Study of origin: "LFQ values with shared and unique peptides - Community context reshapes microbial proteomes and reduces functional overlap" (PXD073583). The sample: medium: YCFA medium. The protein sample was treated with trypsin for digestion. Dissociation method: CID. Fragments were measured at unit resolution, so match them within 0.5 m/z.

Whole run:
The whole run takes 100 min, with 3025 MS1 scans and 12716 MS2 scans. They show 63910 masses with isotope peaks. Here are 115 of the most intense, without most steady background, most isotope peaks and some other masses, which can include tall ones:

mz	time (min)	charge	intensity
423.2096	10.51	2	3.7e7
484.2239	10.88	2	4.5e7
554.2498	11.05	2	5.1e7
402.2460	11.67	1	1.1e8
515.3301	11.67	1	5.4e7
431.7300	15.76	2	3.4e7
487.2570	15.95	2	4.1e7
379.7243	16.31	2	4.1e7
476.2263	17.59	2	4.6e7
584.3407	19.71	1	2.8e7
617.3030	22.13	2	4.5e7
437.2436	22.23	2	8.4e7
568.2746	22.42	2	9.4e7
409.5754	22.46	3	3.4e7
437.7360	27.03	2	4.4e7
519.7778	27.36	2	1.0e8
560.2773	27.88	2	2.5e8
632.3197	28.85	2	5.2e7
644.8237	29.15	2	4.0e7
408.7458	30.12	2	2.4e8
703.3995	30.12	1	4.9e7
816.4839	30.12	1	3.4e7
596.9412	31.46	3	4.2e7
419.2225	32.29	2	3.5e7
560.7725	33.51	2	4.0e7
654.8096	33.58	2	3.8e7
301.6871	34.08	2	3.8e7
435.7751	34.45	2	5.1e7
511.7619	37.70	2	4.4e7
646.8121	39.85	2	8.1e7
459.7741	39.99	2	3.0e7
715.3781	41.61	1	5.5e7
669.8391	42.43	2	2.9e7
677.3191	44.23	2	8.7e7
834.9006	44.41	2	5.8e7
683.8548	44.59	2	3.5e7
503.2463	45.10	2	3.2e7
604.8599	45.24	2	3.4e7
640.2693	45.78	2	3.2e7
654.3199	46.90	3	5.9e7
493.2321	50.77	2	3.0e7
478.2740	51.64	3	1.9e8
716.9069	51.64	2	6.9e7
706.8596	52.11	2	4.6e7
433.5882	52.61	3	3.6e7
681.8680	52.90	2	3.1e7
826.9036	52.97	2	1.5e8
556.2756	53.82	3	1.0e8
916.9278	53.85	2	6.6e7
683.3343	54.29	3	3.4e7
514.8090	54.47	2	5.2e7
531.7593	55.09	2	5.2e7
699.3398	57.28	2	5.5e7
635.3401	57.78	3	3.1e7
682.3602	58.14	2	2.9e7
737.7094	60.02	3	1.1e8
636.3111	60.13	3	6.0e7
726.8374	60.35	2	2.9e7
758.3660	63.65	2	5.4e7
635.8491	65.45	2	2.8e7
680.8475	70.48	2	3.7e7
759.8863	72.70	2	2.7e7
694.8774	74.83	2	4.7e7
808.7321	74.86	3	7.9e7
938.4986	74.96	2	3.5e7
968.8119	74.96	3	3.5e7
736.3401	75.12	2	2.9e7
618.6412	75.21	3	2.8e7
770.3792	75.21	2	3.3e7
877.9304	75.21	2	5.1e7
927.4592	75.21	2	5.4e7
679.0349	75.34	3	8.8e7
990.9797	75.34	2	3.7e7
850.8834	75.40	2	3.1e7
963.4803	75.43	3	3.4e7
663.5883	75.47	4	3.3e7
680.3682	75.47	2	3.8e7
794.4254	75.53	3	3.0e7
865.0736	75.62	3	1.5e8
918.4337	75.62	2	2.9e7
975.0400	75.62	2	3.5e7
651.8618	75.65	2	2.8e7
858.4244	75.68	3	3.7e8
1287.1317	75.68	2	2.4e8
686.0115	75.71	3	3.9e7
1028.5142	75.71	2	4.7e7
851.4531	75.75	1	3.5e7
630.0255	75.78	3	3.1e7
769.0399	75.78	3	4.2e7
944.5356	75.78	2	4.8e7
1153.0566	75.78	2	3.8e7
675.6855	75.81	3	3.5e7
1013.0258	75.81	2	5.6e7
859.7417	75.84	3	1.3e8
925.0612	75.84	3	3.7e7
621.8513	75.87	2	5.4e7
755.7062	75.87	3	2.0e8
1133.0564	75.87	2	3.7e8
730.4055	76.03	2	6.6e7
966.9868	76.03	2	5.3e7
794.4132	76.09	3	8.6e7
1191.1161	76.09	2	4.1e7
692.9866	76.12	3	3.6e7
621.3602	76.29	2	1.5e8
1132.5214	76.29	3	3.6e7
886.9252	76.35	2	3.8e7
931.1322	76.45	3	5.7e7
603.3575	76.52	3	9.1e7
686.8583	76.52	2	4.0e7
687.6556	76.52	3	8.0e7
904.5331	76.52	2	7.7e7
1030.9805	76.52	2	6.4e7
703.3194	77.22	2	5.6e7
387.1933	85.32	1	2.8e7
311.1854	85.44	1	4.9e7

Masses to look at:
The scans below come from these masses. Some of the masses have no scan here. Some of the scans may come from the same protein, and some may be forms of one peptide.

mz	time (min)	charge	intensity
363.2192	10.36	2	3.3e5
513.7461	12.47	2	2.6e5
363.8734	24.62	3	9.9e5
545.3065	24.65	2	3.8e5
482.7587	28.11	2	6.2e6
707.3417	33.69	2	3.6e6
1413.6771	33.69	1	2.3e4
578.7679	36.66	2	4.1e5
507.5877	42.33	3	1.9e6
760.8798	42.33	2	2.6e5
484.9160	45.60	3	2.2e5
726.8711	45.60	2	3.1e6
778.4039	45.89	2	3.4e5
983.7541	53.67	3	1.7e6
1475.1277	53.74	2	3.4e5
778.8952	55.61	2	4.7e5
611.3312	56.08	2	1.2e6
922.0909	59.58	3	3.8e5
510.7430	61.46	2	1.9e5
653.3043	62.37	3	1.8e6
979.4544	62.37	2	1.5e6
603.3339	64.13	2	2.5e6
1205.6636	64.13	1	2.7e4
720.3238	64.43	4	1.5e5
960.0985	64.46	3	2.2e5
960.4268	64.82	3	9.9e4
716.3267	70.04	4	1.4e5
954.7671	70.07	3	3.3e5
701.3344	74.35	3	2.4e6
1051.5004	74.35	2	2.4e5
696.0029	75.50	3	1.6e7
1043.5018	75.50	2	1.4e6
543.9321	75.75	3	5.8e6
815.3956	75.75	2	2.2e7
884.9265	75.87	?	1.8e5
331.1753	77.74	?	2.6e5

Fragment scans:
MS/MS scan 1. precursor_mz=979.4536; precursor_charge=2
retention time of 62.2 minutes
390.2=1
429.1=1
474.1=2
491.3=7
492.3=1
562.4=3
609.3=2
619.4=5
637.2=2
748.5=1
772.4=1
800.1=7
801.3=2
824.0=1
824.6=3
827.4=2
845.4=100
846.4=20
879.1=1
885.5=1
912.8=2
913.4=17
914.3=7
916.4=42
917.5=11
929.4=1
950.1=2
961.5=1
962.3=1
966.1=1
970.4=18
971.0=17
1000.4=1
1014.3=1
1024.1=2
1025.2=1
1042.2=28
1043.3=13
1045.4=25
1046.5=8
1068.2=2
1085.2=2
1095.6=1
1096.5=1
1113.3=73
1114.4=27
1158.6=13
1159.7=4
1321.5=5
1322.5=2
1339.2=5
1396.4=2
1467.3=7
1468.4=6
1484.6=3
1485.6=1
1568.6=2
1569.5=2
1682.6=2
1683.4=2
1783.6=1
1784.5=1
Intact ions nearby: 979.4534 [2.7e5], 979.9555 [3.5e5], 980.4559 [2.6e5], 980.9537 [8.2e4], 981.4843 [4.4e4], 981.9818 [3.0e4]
Ions assigned: y(4) 491.3 | y(5) 562.4 | y(8) 845.4 | y(9) 916.4 | y(10) 1045.4 | y(11) 1158.6 | y(13) 1484.6 | y(14)++ 824.6 | b(5) 800.1 | b(6) 913.4 | b(7) 1042.2 | b(8) 1113.3 | b(10) 1339.2 | b(13) 1568.6 | b(14) 1682.6 | y(8)-H2O 827.4 | precursor-H2O++ 970.4 | y(4) 13C 492.3 | b(5) 13C 801.3 | y(8) 13C 846.4 | b(6) 13C 914.3 | y(9) 13C 917.5 | b(7) 13C 1043.3 | y(10) 13C 1046.5 | b(8) 13C 1114.4 | y(11) 13C 1159.7 | y(13) 13C 1485.6 | b(13) 13C 1569.5
Proposed peptide: YFYYYIEAPEGATNTR
Confidence: high, 99%
Protein: Listeria/Bacterioides repeat-containing protein (SAMN02745229_03511, A0A1M6DFM6, Butyrivibrio fibrisolvens)

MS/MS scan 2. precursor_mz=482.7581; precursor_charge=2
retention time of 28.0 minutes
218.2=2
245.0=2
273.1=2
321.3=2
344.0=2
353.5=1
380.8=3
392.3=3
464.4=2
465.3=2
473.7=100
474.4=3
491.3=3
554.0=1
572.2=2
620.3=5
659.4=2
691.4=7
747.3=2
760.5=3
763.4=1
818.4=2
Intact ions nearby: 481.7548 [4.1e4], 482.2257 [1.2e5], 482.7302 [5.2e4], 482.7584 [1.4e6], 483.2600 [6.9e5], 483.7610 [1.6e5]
Ions assigned: y(2) 218.2 | y(7) 760.5 | y(7)++ 380.8 | b(7) 747.3 | b(8) 818.4 | precursor-H2O++ 473.7
Proposed peptide: GFTQEAIAK
Confidence: low, 55%
Close rivals: none of these - low, 45%
Protein: Listeria/Bacterioides repeat-containing protein (SAMN02745229_03511, A0A1M6DFM6, Butyrivibrio fibrisolvens), if the peptide is right

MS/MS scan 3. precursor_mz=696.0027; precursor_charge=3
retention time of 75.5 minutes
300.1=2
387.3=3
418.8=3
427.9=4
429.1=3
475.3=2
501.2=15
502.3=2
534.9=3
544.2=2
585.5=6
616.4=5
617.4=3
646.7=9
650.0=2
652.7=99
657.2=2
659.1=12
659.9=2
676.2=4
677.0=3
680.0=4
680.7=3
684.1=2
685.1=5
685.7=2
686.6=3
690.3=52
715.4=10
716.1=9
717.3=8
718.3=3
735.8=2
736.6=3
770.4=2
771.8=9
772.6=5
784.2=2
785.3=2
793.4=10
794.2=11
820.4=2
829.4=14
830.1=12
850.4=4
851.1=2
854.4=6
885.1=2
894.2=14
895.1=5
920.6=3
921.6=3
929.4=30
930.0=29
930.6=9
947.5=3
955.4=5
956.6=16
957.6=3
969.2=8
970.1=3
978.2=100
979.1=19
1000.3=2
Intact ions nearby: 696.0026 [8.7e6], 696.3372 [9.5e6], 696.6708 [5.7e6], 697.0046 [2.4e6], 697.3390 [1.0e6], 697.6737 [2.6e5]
Ions assigned: y(3) 387.3 | y(4) 501.2 | y(5) 616.4 | y(7) 854.4 | y(8) 955.4 | y(9)++ 534.9 | y(10)++ 585.5 | y(11)++ 659.1 | y(12)++ 715.4 | y(13)++ 771.8 | y(14)++ 829.4 | y(15)++ 894.2 | y(16)++ 929.4 | y(17)++ 978.2 | y(17)+++ 652.7 | b(3) 300.1 | b(5) 544.2 | b(7) 770.4 | b(14)++ 793.4 | b(15)++ 850.4 | b(17)++ 956.6 | precursor-H2O+++ 690.3 | y(4) 13C 502.3
Proposed peptide: MPAEDIIFTLTHTDNPDR
Confidence: high, 99%
Protein: Listeria/Bacterioides repeat-containing protein (SAMN02745229_03511, A0A1M6DFM6, Butyrivibrio fibrisolvens)

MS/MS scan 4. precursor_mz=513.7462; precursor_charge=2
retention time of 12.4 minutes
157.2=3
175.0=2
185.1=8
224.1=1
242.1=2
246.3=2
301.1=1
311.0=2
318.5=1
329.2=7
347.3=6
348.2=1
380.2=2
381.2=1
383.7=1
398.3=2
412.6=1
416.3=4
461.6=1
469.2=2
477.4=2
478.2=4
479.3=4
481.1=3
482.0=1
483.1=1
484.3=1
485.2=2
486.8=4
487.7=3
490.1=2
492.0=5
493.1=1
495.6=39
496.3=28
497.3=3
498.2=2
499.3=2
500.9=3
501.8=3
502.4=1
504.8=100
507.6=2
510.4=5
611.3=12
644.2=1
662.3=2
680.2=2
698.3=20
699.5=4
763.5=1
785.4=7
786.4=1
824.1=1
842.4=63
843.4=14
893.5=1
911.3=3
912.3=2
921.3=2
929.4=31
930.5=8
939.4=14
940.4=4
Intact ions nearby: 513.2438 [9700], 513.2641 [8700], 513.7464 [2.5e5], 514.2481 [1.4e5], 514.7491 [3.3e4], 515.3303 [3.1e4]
Ions assigned: y(3) 347.3 | y(4) 510.4 | y(5) 611.3 | y(6) 698.3 | y(7) 785.4 | y(8) 842.4 | y(9) 929.4 | b(2) 185.1 | b(3) 242.1 | b(5) 416.3 | b(5)-H2O 398.3 | b(7)-H2O 662.3 | precursor-H2O++ 504.8 | y(6) 13C 699.5 | y(7) 13C 786.4 | y(8) 13C 843.4 | y(9) 13C 930.5
Proposed peptide: PSGSSTYTAR
Confidence: high, 99%
Protein: Listeria/Bacterioides repeat-containing protein (SAMN02745229_03511, A0A1M6DFM6, Butyrivibrio fibrisolvens)

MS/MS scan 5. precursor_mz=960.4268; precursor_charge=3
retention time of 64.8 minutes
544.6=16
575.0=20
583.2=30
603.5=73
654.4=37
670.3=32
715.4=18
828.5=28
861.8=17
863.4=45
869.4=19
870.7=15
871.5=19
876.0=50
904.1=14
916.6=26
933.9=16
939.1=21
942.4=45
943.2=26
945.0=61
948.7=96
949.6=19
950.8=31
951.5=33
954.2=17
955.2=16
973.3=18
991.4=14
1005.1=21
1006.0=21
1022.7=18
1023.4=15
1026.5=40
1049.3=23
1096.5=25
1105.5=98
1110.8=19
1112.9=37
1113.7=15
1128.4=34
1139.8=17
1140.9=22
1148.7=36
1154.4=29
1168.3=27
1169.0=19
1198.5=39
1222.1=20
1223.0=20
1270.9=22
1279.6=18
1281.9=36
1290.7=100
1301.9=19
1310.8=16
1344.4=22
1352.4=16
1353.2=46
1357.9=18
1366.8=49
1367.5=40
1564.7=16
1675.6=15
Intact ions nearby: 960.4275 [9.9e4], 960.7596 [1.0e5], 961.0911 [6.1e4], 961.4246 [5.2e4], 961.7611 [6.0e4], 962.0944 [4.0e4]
Ions assigned: y(4) 583.2 | y(5) 654.4 | y(7) 869.4 | y(10) 1128.4 | y(12)++ 715.4 | y(15)++ 870.7 | b(9) 1023.4 | b(14) 1564.7 | b(15)++ 876.0 | b(19)++ 1049.3 | b(20)++ 1112.9 | b(21)++ 1148.7 | b(22)++ 1222.1 | b(24)++ 1352.4 | b(17)-H2O++ 939.1 | precursor-H2O+++ 954.2
Proposed peptide: VFLHPNAEDDPTLDWGSDSQAM[Oxidation]NFR via the M+1 peak
Confidence: low, 50%
Close rivals: VFLHPN[Deamidated]AEDDPTLDWGSDSQAM[Oxidation]NFR - very low, 25%; none of these - very low, 25%
Protein: Listeria/Bacterioides repeat-containing protein (SAMN02745229_03511, A0A1M6DFM6, Butyrivibrio fibrisolvens), if the peptide is right

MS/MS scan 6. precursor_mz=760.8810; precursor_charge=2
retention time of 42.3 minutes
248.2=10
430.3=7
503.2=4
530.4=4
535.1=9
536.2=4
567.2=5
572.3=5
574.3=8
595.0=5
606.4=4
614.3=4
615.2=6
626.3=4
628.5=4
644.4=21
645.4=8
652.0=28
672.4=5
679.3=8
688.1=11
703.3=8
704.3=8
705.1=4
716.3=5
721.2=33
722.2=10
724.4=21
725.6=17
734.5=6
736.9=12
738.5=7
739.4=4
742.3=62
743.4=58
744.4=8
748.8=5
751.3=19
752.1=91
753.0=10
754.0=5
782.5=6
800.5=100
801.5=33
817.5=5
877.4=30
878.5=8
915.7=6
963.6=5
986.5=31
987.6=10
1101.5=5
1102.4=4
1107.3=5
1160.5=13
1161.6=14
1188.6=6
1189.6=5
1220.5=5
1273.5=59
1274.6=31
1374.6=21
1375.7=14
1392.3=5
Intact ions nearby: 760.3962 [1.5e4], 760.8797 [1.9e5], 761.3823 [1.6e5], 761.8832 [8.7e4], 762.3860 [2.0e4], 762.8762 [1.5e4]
Ions assigned: y(2) 248.2 | y(5) 644.4 | y(6) 800.5 | y(8) 986.5 | y(9) 1101.5 | y(10) 1188.6 | y(10)++ 595.0 | y(11)++ 652.0 | b(5) 535.1 | b(6) 606.4 | b(7) 721.2 | b(8) 877.4 | b(10) 1160.5 | b(11) 1273.5 | b(12) 1374.6 | b(12)++ 688.1 | y(5)-H2O 626.3 | y(6)-H2O 782.5 | y(12)-H2O++ 716.3 | b(7)-H2O 703.3 | precursor-H2O++ 752.1 | b(5) 13C 536.2 | y(5) 13C 645.4 | b(7) 13C 722.2 | y(6) 13C 801.5 | b(8) 13C 878.5 | y(8) 13C 987.6 | y(9) 13C 1102.4 | y(10) 13C 1189.6 | b(11) 13C 1274.6 | b(12) 13C 1375.7
Proposed peptide: AFNSDADRPWITK
Confidence: high, 99%
Protein: Listeria/Bacterioides repeat-containing protein (SAMN02745229_03511, A0A1M6DFM6, Butyrivibrio fibrisolvens)

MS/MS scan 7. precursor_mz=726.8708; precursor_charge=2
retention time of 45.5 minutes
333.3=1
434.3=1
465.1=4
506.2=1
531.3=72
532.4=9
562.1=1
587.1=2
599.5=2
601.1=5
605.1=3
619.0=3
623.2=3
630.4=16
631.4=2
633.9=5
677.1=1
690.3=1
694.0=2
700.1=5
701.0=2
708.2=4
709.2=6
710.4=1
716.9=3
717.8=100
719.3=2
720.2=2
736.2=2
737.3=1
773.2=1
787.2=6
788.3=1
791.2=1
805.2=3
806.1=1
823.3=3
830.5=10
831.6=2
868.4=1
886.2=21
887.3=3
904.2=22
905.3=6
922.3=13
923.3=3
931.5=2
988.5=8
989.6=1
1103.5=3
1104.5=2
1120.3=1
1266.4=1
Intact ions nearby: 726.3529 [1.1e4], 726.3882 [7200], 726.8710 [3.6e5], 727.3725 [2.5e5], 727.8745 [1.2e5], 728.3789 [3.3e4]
Ions assigned: y(5) 531.3 | y(6) 630.4 | y(8) 830.5 | y(10) 988.5 | y(11) 1103.5 | y(12)++ 633.9 | b(4) 465.1 | b(6) 623.2 | b(7) 736.2 | b(8) 823.3 | b(9) 922.3 | b(6)-H2O 605.1 | b(8)-H2O 805.2 | a(7) 708.2 | precursor-H2O++ 717.8 | y(5) 13C 532.4 | y(6) 13C 631.4 | b(7) 13C 737.3 | b(8)-H2O 13C 806.1 | y(8) 13C 831.6 | b(9) 13C 923.3 | y(10) 13C 989.6 | y(11) 13C 1104.5
Proposed peptide: VSYDGTISVPTGTR
Confidence: high, 99%
Protein: Listeria/Bacterioides repeat-containing protein (SAMN02745229_03511, A0A1M6DFM6, Butyrivibrio fibrisolvens)

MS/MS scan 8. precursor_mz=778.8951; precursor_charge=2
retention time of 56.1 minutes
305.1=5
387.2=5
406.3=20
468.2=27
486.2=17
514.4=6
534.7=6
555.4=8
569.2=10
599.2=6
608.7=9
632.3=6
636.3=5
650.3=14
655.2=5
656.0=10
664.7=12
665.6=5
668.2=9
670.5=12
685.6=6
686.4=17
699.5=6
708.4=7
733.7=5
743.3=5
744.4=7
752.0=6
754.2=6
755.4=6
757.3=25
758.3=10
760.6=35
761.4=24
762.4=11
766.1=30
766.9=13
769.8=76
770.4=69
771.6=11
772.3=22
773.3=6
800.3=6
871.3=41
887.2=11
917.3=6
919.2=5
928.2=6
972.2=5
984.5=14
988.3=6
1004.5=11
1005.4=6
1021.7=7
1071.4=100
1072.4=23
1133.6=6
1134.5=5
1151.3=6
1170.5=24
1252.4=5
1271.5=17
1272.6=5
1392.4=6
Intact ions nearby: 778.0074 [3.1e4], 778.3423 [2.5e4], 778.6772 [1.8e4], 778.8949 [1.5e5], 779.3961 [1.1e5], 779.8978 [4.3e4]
Ions assigned: y(3) 305.1 | y(4) 406.3 | y(5) 569.2 | y(6) 670.5 | y(7) 757.3 | y(8) 871.3 | y(9) 984.5 | y(10) 1071.4 | y(11) 1170.5 | y(12) 1271.5 | y(12)++ 636.3 | b(4) 387.2 | b(5) 486.2 | b(7) 686.4 | b(8) 800.3 | b(9) 887.2 | b(10) 988.3 | b(5)-H2O 468.2 | b(6)-H2O 555.4 | b(7)-H2O 668.2 | b(11)-H2O 1133.6 | a(8) 772.3 | precursor-H2O++ 769.8 | y(7) 13C 758.3 | y(10) 13C 1072.4 | y(12) 13C 1272.6
Proposed peptide: N[Deamidated]GITVSLNSTYTGTK
Confidence: high, 98%
Protein: Listeria/Bacterioides repeat-containing protein (SAMN02745229_03511, A0A1M6DFM6, Butyrivibrio fibrisolvens)

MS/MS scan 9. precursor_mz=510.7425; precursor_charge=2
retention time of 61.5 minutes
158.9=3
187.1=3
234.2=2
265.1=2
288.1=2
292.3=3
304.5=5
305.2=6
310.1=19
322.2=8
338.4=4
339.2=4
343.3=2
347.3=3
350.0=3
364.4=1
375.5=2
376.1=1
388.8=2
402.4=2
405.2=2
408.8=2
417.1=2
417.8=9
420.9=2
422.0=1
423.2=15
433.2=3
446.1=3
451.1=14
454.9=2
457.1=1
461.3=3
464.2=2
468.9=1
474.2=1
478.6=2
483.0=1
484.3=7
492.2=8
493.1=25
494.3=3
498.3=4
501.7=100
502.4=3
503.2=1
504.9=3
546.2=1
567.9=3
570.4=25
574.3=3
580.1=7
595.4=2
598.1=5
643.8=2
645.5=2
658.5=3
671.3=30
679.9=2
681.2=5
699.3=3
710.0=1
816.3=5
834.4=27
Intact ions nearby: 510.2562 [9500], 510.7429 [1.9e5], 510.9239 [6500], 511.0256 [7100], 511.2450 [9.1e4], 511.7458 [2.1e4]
Ions assigned: y(3) 423.2 | y(4) 570.4 | y(5) 671.3 | y(6) 834.4 | y(6)++ 417.8 | b(2) 187.1 | b(3) 350.0 | b(4) 451.1 | b(5) 598.1 | b(6) 699.3 | y(2)-NH3 305.2 | y(6)-H2O 816.3 | b(4)-H2O 433.2 | b(5)-H2O 580.1 | b(6)-H2O 681.2 | y(2) or a(3) 322.2 | precursor-H2O++ 501.7
Proposed peptide: N[Deamidated]AYTFTFR
Confidence: high, 98%
Protein: Listeria/Bacterioides repeat-containing protein (SAMN02745229_03511, A0A1M6DFM6, Butyrivibrio fibrisolvens)

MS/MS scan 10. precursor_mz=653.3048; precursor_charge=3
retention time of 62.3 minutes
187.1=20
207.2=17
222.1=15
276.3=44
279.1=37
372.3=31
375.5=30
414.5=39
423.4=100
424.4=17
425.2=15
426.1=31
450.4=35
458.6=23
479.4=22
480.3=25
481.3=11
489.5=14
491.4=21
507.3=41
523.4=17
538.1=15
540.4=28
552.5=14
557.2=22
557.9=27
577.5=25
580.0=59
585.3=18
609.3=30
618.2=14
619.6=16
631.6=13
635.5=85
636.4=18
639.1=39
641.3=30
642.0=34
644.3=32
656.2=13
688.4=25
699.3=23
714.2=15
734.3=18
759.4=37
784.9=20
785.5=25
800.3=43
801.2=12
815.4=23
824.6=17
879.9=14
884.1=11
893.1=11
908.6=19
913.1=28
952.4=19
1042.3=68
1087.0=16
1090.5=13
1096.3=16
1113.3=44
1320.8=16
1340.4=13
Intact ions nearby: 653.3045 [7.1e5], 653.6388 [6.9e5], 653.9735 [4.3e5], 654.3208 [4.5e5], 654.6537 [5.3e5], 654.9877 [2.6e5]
Same neutral mass as scan 1, at another charge and at about the same time. Recurring here: that scan's b(5), b(6), b(7), b(8) and y(14)++.
Ions assigned: y(8)++ 423.4 | y(9)++ 458.6 | y(10)++ 523.4 | y(11)++ 580.0 | y(14)++ 824.6 | b(5) 800.3 | b(6) 913.1 | b(7) 1042.3 | b(8) 1113.3 | b(8)++ 557.2 | b(13)++ 784.9 | y(14)-H2O++ 815.4 | b(5) 13C 801.2
Proposed peptide: YFYYYIEAPEGATNTR
Confidence: high, 99%
Protein: Listeria/Bacterioides repeat-containing protein (SAMN02745229_03511, A0A1M6DFM6, Butyrivibrio fibrisolvens)

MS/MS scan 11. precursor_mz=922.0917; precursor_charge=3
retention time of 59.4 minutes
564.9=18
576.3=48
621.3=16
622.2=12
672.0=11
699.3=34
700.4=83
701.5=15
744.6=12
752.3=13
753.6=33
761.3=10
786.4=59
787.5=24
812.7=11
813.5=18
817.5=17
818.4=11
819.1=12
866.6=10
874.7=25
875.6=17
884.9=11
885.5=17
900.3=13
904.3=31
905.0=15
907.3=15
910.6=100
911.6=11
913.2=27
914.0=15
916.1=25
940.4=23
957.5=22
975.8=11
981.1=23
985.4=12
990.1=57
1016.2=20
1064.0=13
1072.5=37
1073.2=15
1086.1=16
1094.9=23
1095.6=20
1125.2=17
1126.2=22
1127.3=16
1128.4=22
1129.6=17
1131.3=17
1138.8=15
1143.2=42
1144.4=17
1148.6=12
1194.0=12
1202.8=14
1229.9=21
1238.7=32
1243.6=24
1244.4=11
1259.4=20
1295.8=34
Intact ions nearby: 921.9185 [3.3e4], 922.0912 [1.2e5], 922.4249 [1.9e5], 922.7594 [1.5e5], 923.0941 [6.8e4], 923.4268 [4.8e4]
Ions assigned: y(5) 576.3 | y(7) 786.4 | y(8) 900.3 | y(9) 957.5 | y(11)++ 564.9 | y(12) 1243.6 | y(13)++ 672.0 | y(14)++ 753.6 | y(16)++ 817.5 | y(20)++ 1072.5 | b(5) 621.3 | b(13)++ 761.3 | b(14)++ 819.1 | b(16)++ 904.3 | b(18)++ 990.1 | b(20)++ 1094.9 | b(23)++ 1238.7 | b(24)++ 1295.8 | b(20)-H2O++ 1086.1 | y(18)++ or y(9)-NH3 940.4 | precursor-H2O+++ 916.1 | y(7) 13C 787.5 | y(12) 13C 1244.4
Proposed peptide: DKYTITYMDGAYVDGNGNPISEANR
Confidence: high, 99%
Protein: Listeria/Bacterioides repeat-containing protein (SAMN02745229_03511, A0A1M6DFM6, Butyrivibrio fibrisolvens)

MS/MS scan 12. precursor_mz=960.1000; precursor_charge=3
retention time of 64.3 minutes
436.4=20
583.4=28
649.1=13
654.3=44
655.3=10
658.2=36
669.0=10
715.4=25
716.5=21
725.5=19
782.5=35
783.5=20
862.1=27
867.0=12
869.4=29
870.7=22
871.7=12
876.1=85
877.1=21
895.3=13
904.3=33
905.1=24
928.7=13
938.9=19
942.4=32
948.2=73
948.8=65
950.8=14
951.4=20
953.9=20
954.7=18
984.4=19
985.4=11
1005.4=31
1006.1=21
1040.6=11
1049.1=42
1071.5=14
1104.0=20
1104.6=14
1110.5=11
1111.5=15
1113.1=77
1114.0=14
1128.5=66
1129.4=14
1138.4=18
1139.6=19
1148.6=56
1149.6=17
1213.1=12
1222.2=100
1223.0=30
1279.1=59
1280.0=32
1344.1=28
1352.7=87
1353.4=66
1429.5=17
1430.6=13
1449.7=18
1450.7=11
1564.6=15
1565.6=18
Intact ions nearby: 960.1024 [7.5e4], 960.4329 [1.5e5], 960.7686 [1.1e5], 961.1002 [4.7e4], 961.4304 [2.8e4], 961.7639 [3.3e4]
Ions assigned: y(3) 436.4 | y(4) 583.4 | y(5) 654.3 | y(6) 782.5 | y(7) 869.4 | y(8) 984.4 | y(9) 1071.5 | y(10) 1128.5 | y(12) 1429.5 | y(12)++ 715.4 | y(16)++ 928.7 | b(10) 1138.4 | b(12)++ 669.0 | b(13) 1449.7 | b(13)++ 725.5 | b(15)++ 876.1 | b(16)++ 904.3 | b(17)++ 948.2 | b(18)++ 1005.4 | b(19)++ 1049.1 | b(20)++ 1113.1 | b(21)++ 1148.6 | b(22)++ 1222.2 | b(23)++ 1279.1 | b(24)++ 1352.7 | y(10)-NH3 1111.5 | y(15)-H2O++ 862.1 | b(15)-H2O++ 867.0 | b(17)-H2O++ 938.9 | b(20)-H2O++ 1104.0 | b(21)-H2O++ 1139.6 | b(22)-H2O++ 1213.1 | y(5) 13C 655.3 | y(6) 13C 783.5 | y(8) 13C 985.4 | y(10) 13C 1129.4 | y(12) 13C 1430.6 | b(13) 13C 1450.7
Proposed peptide: VFLHPNAEDDPTLDWGSDSQAM[Oxidation]NFR
Confidence: high, 99%
Protein: Listeria/Bacterioides repeat-containing protein (SAMN02745229_03511, A0A1M6DFM6, Butyrivibrio fibrisolvens)

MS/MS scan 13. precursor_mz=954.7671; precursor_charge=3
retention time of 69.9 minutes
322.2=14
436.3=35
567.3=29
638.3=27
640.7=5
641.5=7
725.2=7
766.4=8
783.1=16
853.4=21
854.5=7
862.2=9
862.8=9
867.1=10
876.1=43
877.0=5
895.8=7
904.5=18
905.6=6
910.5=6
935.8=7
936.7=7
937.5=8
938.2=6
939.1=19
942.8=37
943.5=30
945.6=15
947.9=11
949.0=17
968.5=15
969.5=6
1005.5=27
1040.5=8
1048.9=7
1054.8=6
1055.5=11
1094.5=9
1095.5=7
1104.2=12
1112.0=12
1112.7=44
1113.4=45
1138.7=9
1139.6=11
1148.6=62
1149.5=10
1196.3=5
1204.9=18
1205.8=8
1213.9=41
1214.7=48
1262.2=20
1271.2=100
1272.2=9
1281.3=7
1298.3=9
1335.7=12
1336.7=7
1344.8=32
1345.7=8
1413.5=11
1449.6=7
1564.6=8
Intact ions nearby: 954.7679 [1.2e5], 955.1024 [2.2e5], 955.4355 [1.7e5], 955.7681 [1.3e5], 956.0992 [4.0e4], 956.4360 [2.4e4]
Relative to scan 12, this peptide measures about 16.00 Da lighter. Recurring here: scan 12's b(13)++, b(15)++, b(16)++, b(17)++, b(19)++, b(20)++, b(21)++ and y(3). Shifted by that mass, divided by the ion's charge: that scan's b(22)++ to 1213.9, b(23)++ to 1271.2, b(24)++ to 1344.8, y(4) to 567.3, y(5) to 638.3.
Ions assigned: y(2) 322.2 | y(3) 436.3 | y(4) 567.3 | y(5) 638.3 | y(6) 766.4 | y(7) 853.4 | y(8) 968.5 | y(9) 1055.5 | y(10) 1112.7 | y(12) 1413.5 | y(15)++ 862.8 | b(10) 1138.7 | b(13) 1449.6 | b(13)++ 725.2 | b(14) 1564.6 | b(14)++ 783.1 | b(15)++ 876.1 | b(16)++ 904.5 | b(17)++ 947.9 | b(19)++ 1048.9 | b(20)++ 1113.4 | b(21)++ 1148.6 | b(22)++ 1213.9 | b(23)++ 1271.2 | b(24)++ 1344.8 | y(10)-H2O 1094.5 | b(17)-H2O++ 939.1 | b(20)-H2O++ 1104.2 | b(21)-H2O++ 1139.6 | b(23)-H2O++ 1262.2 | b(24)-H2O++ 1335.7 | b(15)-H2O++ or y(23)-H2O+++ 867.1 | b(18)++ or b(9)-H2O 1005.5 | precursor-H2O+++ 949.0 | y(7) 13C 854.5 | y(8) 13C 969.5
Proposed peptide: VFLHPNAEDDPTLDWGSDSQAMNFR
Confidence: high, 99%
Protein: Listeria/Bacterioides repeat-containing protein (SAMN02745229_03511, A0A1M6DFM6, Butyrivibrio fibrisolvens)

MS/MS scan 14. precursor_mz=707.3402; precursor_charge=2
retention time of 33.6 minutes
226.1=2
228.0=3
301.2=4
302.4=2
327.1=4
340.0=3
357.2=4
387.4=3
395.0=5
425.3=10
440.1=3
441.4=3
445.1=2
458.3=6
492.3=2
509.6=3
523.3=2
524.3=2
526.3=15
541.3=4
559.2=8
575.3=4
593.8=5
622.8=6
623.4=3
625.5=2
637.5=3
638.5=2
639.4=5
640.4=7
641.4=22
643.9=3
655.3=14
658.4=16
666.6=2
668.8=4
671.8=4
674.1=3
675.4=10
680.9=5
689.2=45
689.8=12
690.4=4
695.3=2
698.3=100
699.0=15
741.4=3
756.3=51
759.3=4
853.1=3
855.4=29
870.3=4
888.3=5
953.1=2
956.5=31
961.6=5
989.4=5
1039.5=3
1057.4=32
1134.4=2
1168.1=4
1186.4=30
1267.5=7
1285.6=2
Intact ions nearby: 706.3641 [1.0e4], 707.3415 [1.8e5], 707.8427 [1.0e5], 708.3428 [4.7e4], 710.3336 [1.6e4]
Ions assigned: y(3) 425.3 | y(4) 526.3 | y(5) 655.3 | y(6) 756.3 | y(7) 855.4 | y(8) 956.5 | y(9) 1057.4 | y(10) 1186.4 | y(10)++ 593.8 | b(2) 228.0 | b(3) 357.2 | b(4) 458.3 | b(5) 559.2 | b(6) 658.4 | b(7) 759.3 | b(9) 989.4 | b(11) 1267.5 | y(9)-H2O 1039.5 | b(3)-NH3 340.0 | b(4)-H2O 440.1 | b(5)-H2O 541.3 | b(6)-H2O 640.4 | b(6)-NH3 641.4 | b(7)-H2O 741.4 | b(8)-H2O 870.3 | b(10)-H2O 1134.4 | precursor-H2O++ 698.3
Proposed peptide: LNETTVTETYDK
Confidence: high, 99%
Protein: Listeria/Bacterioides repeat-containing protein (SAMN02745229_03511, A0A1M6DFM6, Butyrivibrio fibrisolvens)

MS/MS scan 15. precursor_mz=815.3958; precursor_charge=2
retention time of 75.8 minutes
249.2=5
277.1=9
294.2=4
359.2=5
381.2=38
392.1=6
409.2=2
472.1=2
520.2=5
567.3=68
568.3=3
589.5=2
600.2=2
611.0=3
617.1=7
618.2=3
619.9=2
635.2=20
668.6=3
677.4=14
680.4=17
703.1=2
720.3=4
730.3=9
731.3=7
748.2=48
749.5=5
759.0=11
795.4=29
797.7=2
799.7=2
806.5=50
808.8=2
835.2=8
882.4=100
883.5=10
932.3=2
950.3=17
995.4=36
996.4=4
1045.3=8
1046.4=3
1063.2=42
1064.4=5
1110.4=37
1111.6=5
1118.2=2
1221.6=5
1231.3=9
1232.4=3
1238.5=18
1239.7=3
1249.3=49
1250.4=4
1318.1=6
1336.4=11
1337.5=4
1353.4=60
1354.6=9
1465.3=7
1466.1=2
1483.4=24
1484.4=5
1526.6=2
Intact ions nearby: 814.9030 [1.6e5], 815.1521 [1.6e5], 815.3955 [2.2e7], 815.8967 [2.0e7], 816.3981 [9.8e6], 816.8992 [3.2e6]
Ions assigned: y(2) 294.2 | y(3) 381.2 | y(4) 567.3 | y(5) 680.4 | y(6) 795.4 | y(7) 882.4 | y(8) 995.4 | y(9) 1110.4 | y(10) 1238.5 | y(10)++ 619.9 | y(11) 1353.4 | y(11)++ 677.4 | y(12)++ 759.0 | b(2) 277.1 | b(3) 392.1 | b(4) 520.2 | b(5) 635.2 | b(6) 748.2 | b(7) 835.2 | b(8) 950.3 | b(9) 1063.2 | b(10) 1249.3 | b(11) 1336.4 | b(12) 1483.4 | b(5)-H2O 617.1 | b(6)-H2O 730.3 | b(8)-H2O 932.3 | b(9)-H2O 1045.3 | b(10)-H2O 1231.3 | a(2) 249.2 | a(6) 720.3 | precursor-H2O++ 806.5 | y(4) 13C 568.3 | y(7) 13C 883.5 | y(8) 13C 996.4 | y(9) 13C 1111.6 | b(10) 13C 1250.4 | b(11) 13C 1337.5 | y(11) 13C 1354.6 | b(12) 13C 1484.4
Proposed peptide: LYDQDISDIWSFK
Confidence: high, 99%
Protein: Listeria/Bacterioides repeat-containing protein (SAMN02745229_03511, A0A1M6DFM6, Butyrivibrio fibrisolvens)

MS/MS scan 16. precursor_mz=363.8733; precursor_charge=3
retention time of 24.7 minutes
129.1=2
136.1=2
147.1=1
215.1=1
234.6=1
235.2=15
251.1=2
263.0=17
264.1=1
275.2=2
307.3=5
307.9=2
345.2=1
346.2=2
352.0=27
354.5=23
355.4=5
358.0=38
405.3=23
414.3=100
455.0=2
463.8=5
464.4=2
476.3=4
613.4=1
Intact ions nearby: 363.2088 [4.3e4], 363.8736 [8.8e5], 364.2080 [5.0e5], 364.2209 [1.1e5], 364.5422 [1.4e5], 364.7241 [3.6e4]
Ions assigned: y(4) 476.3 | y(5)++ 307.3 | y(7)++ 414.3 | y(8)++ 463.8 | b(2) 263.0 | y(7)-H2O++ 405.3 | b(3)-H2O 346.2 | a(2) 235.2 | precursor-H2O+++ 358.0
Proposed peptide: YVTIHTVTR
Confidence: high, 98%
Protein: Listeria/Bacterioides repeat-containing protein (SAMN02745229_03511, A0A1M6DFM6, Butyrivibrio fibrisolvens)

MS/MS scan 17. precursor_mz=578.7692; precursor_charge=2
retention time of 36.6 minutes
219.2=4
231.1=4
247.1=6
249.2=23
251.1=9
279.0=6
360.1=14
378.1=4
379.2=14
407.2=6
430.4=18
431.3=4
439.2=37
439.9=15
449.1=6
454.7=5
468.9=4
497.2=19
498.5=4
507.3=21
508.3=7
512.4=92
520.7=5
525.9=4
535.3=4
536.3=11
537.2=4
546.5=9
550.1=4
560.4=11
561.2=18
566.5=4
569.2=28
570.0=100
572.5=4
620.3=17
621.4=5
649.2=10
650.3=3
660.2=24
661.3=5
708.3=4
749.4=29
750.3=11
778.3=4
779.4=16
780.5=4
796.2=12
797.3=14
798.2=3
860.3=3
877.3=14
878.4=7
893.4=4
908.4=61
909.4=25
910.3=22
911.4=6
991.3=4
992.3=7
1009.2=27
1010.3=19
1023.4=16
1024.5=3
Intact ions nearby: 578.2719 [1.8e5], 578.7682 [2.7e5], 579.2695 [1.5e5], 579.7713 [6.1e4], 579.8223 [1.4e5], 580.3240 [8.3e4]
Ions assigned: y(3) 378.1 | y(4) 449.1 | y(6) 660.2 | y(7) 797.3 | y(8) 910.3 | b(2) 247.1 | b(4) 497.2 | b(6) 708.3 | b(7) 779.4 | b(8) 908.4 | b(9) 1023.4 | b(9)++ 512.4 | a(2) 219.2 | b(3) or y(3)-H2O 360.1 | precursor-H2O++ 570.0 | y(6) 13C 661.3 | b(7) 13C 780.5 | y(7) 13C 798.2 | b(8) 13C 909.4 | y(8) 13C 911.4 | b(9) 13C 1024.5
Proposed peptide: VFLHPNAEDD
Confidence: high, 99%
Protein: Listeria/Bacterioides repeat-containing protein (SAMN02745229_03511, A0A1M6DFM6, Butyrivibrio fibrisolvens)

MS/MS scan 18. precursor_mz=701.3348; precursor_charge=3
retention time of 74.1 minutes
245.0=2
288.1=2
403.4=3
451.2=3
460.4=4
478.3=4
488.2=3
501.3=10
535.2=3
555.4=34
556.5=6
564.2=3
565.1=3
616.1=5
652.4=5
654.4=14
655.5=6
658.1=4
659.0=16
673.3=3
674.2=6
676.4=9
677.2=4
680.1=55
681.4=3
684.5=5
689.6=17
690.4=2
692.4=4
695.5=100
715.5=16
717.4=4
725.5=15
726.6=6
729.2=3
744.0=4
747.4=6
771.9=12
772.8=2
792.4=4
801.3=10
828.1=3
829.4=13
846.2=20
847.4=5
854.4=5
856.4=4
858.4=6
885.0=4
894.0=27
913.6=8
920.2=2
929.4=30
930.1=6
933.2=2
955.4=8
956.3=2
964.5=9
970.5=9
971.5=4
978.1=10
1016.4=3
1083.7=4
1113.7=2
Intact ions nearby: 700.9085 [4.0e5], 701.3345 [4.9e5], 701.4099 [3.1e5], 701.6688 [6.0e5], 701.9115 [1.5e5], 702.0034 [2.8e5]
Against scan 3, the neutral mass is about 16.00 Da heavier. Shared peaks include scan 3's y(8), y(11)++, y(12)++, y(13)++, y(14)++, y(15)++, y(16)++ and y(17)++. Moved by the same mass, divided by the ion's charge: scan 3's b(14)++ to 801.3, b(15)++ to 858.4, b(17)++ to 964.5.
Ions assigned: y(4) 501.3 | y(6) 717.4 | y(7) 854.4 | y(8) 955.4 | y(11)++ 659.0 | y(12)++ 715.5 | y(13)++ 771.9 | y(14)++ 829.4 | y(15)++ 894.0 | y(16)++ 929.4 | y(17)++ 978.1 | b(2) 245.0 | b(6) 673.3 | b(13)++ 744.0 | b(14)++ 801.3 | b(15)++ 858.4 | b(17)++ 964.5 | a(3) 288.1 | precursor-H2O+++ 695.5 | y(8) 13C 956.3
Proposed peptide: M[Oxidation]PAEDIIFTLTHTDNPDR
Confidence: high, 99%
Protein: Listeria/Bacterioides repeat-containing protein (SAMN02745229_03511, A0A1M6DFM6, Butyrivibrio fibrisolvens)

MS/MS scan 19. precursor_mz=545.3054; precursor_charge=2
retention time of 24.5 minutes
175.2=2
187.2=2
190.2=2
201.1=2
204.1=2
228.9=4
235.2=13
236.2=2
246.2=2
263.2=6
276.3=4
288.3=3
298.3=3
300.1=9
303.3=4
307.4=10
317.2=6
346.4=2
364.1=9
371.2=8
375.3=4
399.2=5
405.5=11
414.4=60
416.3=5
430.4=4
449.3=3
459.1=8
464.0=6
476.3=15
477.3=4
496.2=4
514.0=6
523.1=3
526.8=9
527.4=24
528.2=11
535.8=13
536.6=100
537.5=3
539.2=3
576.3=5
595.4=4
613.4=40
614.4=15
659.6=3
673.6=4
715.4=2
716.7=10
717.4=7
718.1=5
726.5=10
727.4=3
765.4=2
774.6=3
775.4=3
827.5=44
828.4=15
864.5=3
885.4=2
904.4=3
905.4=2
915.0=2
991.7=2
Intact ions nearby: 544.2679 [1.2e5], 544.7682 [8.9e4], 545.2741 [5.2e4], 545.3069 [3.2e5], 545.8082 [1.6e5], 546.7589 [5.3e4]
Same neutral mass as scan 16, at another charge and at about the same time. Recurring here: that scan's b(2), y(4), y(5)++ and y(7)++.
Ions assigned: y(1) 175.2 | y(2) 276.3 | y(3) 375.3 | y(4) 476.3 | y(5) 613.4 | y(5)++ 307.4 | y(6) 726.5 | y(7) 827.5 | y(7)++ 414.4 | b(2) 263.2 | b(4) 477.3 | b(5) 614.4 | b(6) 715.4 | y(5)-H2O 595.4 | a(2) 235.2 | b(3) or y(6)++ 364.1 | precursor-H2O++ 536.6 | y(6) 13C 727.4 | y(7) 13C 828.4
Proposed peptide: YVTIHTVTR
Confidence: high, 99%
Protein: Listeria/Bacterioides repeat-containing protein (SAMN02745229_03511, A0A1M6DFM6, Butyrivibrio fibrisolvens)

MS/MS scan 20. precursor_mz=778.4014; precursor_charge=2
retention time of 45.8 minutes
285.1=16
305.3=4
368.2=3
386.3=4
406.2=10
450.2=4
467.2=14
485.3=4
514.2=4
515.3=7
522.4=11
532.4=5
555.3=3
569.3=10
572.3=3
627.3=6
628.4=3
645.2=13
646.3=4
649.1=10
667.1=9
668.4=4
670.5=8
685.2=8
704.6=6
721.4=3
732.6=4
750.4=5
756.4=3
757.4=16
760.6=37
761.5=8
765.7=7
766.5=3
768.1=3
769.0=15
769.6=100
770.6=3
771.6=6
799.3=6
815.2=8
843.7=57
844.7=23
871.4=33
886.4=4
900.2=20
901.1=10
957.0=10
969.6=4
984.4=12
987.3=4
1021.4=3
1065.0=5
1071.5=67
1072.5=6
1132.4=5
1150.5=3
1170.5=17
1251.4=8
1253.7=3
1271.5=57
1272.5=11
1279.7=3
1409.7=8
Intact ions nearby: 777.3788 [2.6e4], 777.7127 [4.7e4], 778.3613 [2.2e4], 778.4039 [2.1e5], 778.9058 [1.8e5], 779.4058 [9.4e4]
Against scan 8, the neutral mass is about 0.99 Da lighter. The peaks in common include that scan's y(5), y(6), y(7), y(8), y(9), y(10), y(11) and y(12).
Ions assigned: y(3) 305.3 | y(4) 406.2 | y(5) 569.3 | y(6) 670.5 | y(7) 757.4 | y(8) 871.4 | y(9) 984.4 | y(10) 1071.5 | y(11) 1170.5 | y(12) 1271.5 | y(14)++ 721.4 | b(3) 285.1 | b(4) 386.3 | b(5) 485.3 | b(6) 572.3 | b(8) 799.3 | b(9) 886.4 | b(10) 987.3 | b(11) 1150.5 | b(14) 1409.7 | y(12)-H2O 1253.7 | b(4)-H2O 368.2 | b(5)-H2O 467.2 | b(6)-NH3 555.3 | b(7)-NH3 668.4 | b(10)-H2O 969.6 | precursor-H2O++ 769.6 | y(10) 13C 1072.5 | y(12) 13C 1272.5
Proposed peptide: NGITVSLNSTYTGTK
Confidence: high, 99%
Protein: Listeria/Bacterioides repeat-containing protein (SAMN02745229_03511, A0A1M6DFM6, Butyrivibrio fibrisolvens)

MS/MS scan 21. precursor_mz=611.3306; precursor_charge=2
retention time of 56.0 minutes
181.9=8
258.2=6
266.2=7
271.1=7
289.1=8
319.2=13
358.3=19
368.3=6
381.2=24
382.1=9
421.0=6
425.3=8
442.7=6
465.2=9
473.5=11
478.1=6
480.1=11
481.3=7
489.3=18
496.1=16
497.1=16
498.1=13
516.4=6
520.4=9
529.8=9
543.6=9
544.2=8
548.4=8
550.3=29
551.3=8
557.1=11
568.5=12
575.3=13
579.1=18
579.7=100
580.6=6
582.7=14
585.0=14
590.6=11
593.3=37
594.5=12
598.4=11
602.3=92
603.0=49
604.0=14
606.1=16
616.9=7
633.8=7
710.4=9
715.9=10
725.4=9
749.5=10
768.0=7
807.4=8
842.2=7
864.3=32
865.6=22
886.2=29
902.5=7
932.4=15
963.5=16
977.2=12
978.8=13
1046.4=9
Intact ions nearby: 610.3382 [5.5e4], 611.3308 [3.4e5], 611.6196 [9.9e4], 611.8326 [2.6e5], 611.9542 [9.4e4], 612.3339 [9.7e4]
Ions assigned: y(3) 381.2 | y(4) 480.1 | y(5) 579.7 | y(7) 749.5 | y(8) 864.3 | y(9)++ 489.3 | b(3) 358.3 | precursor-H2O++ 602.3 | y(5) 13C 580.6
Proposed peptide: M[Oxidation]PLDGIVVYAK
Confidence: high, 98%
Protein: Listeria/Bacterioides repeat-containing protein (SAMN02745229_03511, A0A1M6DFM6, Butyrivibrio fibrisolvens)

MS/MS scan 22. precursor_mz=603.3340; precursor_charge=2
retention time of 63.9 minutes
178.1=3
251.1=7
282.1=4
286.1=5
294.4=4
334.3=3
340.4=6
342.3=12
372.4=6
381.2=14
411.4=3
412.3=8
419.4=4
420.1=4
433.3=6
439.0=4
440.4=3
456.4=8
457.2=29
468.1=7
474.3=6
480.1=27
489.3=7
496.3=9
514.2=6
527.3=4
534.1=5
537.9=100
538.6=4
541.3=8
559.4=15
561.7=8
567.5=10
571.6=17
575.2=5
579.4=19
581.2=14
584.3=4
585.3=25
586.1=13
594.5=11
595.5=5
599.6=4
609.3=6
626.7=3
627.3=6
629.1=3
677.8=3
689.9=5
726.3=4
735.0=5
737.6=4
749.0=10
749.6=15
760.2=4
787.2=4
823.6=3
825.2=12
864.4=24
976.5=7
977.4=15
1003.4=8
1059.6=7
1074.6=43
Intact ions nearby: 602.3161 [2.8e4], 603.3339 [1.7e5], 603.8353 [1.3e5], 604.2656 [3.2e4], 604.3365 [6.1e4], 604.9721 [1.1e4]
Relative to scan 21, the neutral mass is about 15.99 Da lighter. Shared peaks include scan 21's y(3), y(4), y(5), y(7) and y(8). Moved by the same mass: that scan's b(3) to 342.3.
Ions assigned: y(3) 381.2 | y(4) 480.1 | y(5) 579.4 | y(7) 749.6 | y(8) 864.4 | y(9) 977.4 | y(10) 1074.6 | y(10)++ 537.9 | b(3) 342.3 | b(4) 457.2 | b(5) 514.2 | b(6) 627.3 | b(7) 726.3 | b(8) 825.2 | b(10) 1059.6 | b(4)-H2O 439.0 | b(5)-H2O 496.3 | b(6)-H2O 609.3 | precursor-H2O++ 594.5
Proposed peptide: MPLDGIVVYAK
Confidence: high, 99%
Protein: Listeria/Bacterioides repeat-containing protein (SAMN02745229_03511, A0A1M6DFM6, Butyrivibrio fibrisolvens)

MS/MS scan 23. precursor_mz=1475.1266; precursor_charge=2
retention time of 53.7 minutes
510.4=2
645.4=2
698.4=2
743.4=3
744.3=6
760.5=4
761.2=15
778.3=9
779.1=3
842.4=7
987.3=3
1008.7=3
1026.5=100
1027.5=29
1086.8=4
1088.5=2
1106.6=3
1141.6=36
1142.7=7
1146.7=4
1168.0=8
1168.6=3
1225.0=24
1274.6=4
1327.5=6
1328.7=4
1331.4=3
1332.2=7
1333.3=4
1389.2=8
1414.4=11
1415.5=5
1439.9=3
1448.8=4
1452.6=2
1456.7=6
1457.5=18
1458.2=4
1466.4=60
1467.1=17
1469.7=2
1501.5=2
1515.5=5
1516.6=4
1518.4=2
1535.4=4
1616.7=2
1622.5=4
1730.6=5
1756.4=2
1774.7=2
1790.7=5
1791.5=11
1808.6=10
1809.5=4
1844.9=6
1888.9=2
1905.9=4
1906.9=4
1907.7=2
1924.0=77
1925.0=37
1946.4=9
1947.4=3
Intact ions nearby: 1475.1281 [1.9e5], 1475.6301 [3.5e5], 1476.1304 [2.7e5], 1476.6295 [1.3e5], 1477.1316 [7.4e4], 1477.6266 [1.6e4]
Against scan 4, the neutral mass is about 1922.76 Da heavier. Recurring here: scan 4's y(4), y(6) and y(8).
Ions assigned: y(4) 510.4 | y(6) 698.4 | y(8) 842.4 | y(10) 1026.5 | y(11) 1141.6 | y(12) 1327.5 | y(13) 1414.4 | y(14) 1515.5 | y(15) 1616.7 | y(16) 1730.6 | y(17) 1844.9 | y(20)++ 1086.8 | y(21)++ 1168.0 | y(22)++ 1225.0 | y(23)++ 1274.6 | y(25)++ 1389.2 | b(7) 778.3 | b(14) 1535.4 | b(15) 1622.5 | b(16) 1808.6 | b(17) 1924.0 | b(7)-NH3 761.2 | b(9)-NH3 987.3 | b(10)-NH3 1088.5 | b(14)-NH3 1518.4 | b(16)-H2O 1790.7 | b(16)-NH3 1791.5 | b(17)-H2O 1905.9 | precursor-H2O++ 1466.4 | precursor-NH3++ 1467.1 | b(7) 13C 779.1 | y(10) 13C 1027.5 | y(11) 13C 1142.7 | y(12) 13C 1328.7 | y(13) 13C 1415.5 | y(14) 13C 1516.6 | b(16) 13C 1809.5 | b(17)-H2O 13C 1906.9 | b(17) 13C 1925.0
Proposed peptide: GDDNVNYPETNNTTSWDPSGSSTYTAR
Confidence: high, 99%
Protein: Listeria/Bacterioides repeat-containing protein (SAMN02745229_03511, A0A1M6DFM6, Butyrivibrio fibrisolvens)

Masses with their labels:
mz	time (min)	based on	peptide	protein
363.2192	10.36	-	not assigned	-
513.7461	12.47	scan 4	PSGSSTYTAR	Listeria/Bacterioides repeat-containing protein (A0A1M6DFM6)
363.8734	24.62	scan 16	YVTIHTVTR	Listeria/Bacterioides repeat-containing protein (A0A1M6DFM6)
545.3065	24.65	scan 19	YVTIHTVTR	Listeria/Bacterioides repeat-containing protein (A0A1M6DFM6)
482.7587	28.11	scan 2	GFTQEAIAK (uncertain)	Listeria/Bacterioides repeat-containing protein (A0A1M6DFM6), if the peptide is right
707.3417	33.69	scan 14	LNETTVTETYDK	Listeria/Bacterioides repeat-containing protein (A0A1M6DFM6)
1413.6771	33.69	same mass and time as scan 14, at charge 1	LNETTVTETYDK	Listeria/Bacterioides repeat-containing protein (A0A1M6DFM6)
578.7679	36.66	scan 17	VFLHPNAEDD	Listeria/Bacterioides repeat-containing protein (A0A1M6DFM6)
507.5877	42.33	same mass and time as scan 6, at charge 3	AFNSDADRPWITK	Listeria/Bacterioides repeat-containing protein (A0A1M6DFM6)
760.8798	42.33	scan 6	AFNSDADRPWITK	Listeria/Bacterioides repeat-containing protein (A0A1M6DFM6)
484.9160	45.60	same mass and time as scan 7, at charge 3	VSYDGTISVPTGTR	Listeria/Bacterioides repeat-containing protein (A0A1M6DFM6)
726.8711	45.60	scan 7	VSYDGTISVPTGTR	Listeria/Bacterioides repeat-containing protein (A0A1M6DFM6)
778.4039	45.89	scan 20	NGITVSLNSTYTGTK	Listeria/Bacterioides repeat-containing protein (A0A1M6DFM6)
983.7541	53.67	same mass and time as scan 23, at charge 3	GDDNVNYPETNNTTSWDPSGSSTYTAR	Listeria/Bacterioides repeat-containing protein (A0A1M6DFM6)
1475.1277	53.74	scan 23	GDDNVNYPETNNTTSWDPSGSSTYTAR	Listeria/Bacterioides repeat-containing protein (A0A1M6DFM6)
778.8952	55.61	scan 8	N[Deamidated]GITVSLNSTYTGTK	Listeria/Bacterioides repeat-containing protein (A0A1M6DFM6)
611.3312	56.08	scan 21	M[Oxidation]PLDGIVVYAK	Listeria/Bacterioides repeat-containing protein (A0A1M6DFM6)
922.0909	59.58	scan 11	DKYTITYMDGAYVDGNGNPISEANR	Listeria/Bacterioides repeat-containing protein (A0A1M6DFM6)
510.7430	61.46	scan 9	N[Deamidated]AYTFTFR	Listeria/Bacterioides repeat-containing protein (A0A1M6DFM6)
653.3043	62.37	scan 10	YFYYYIEAPEGATNTR	Listeria/Bacterioides repeat-containing protein (A0A1M6DFM6)
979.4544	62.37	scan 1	YFYYYIEAPEGATNTR	Listeria/Bacterioides repeat-containing protein (A0A1M6DFM6)
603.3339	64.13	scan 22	MPLDGIVVYAK	Listeria/Bacterioides repeat-containing protein (A0A1M6DFM6)
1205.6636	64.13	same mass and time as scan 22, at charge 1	MPLDGIVVYAK	Listeria/Bacterioides repeat-containing protein (A0A1M6DFM6)
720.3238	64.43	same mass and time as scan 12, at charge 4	VFLHPNAEDDPTLDWGSDSQAM[Oxidation]NFR	Listeria/Bacterioides repeat-containing protein (A0A1M6DFM6)
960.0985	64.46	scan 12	VFLHPNAEDDPTLDWGSDSQAM[Oxidation]NFR	Listeria/Bacterioides repeat-containing protein (A0A1M6DFM6)
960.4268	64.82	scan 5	VFLHPNAEDDPTLDWGSDSQAM[Oxidation]NFR via the M+1 peak (only a guess)	Listeria/Bacterioides repeat-containing protein (A0A1M6DFM6), if the peptide is right
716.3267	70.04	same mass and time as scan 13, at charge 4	VFLHPNAEDDPTLDWGSDSQAMNFR	Listeria/Bacterioides repeat-containing protein (A0A1M6DFM6)
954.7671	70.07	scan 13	VFLHPNAEDDPTLDWGSDSQAMNFR	Listeria/Bacterioides repeat-containing protein (A0A1M6DFM6)
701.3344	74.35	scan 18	M[Oxidation]PAEDIIFTLTHTDNPDR	Listeria/Bacterioides repeat-containing protein (A0A1M6DFM6)
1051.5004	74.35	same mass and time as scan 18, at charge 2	M[Oxidation]PAEDIIFTLTHTDNPDR	Listeria/Bacterioides repeat-containing protein (A0A1M6DFM6)
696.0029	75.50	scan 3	MPAEDIIFTLTHTDNPDR	Listeria/Bacterioides repeat-containing protein (A0A1M6DFM6)
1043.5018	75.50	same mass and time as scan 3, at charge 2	MPAEDIIFTLTHTDNPDR	Listeria/Bacterioides repeat-containing protein (A0A1M6DFM6)
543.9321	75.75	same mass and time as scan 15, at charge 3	LYDQDISDIWSFK	Listeria/Bacterioides repeat-containing protein (A0A1M6DFM6)
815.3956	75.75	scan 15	LYDQDISDIWSFK	Listeria/Bacterioides repeat-containing protein (A0A1M6DFM6)
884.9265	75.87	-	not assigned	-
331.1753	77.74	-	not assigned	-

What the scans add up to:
- Scans 1, 3, 4, 6, 7, 8, 9, 10, 11, 12, 13, 14, 15, 16, 17, 18, 19, 20, 21, 22 and 23: 15 peptides of Listeria/Bacterioides repeat-containing protein (SAMN02745229_03511, A0A1M6DFM6, Butyrivibrio fibrisolvens). These scans cover residues 910-917, 924-972, 979-1012, 1073-1087, 1097-1121, 1174-1184, 1192-1230, 1255-1266 and 1286-1298 of its 1639 residues. Scans 2 and 5 may belong here too.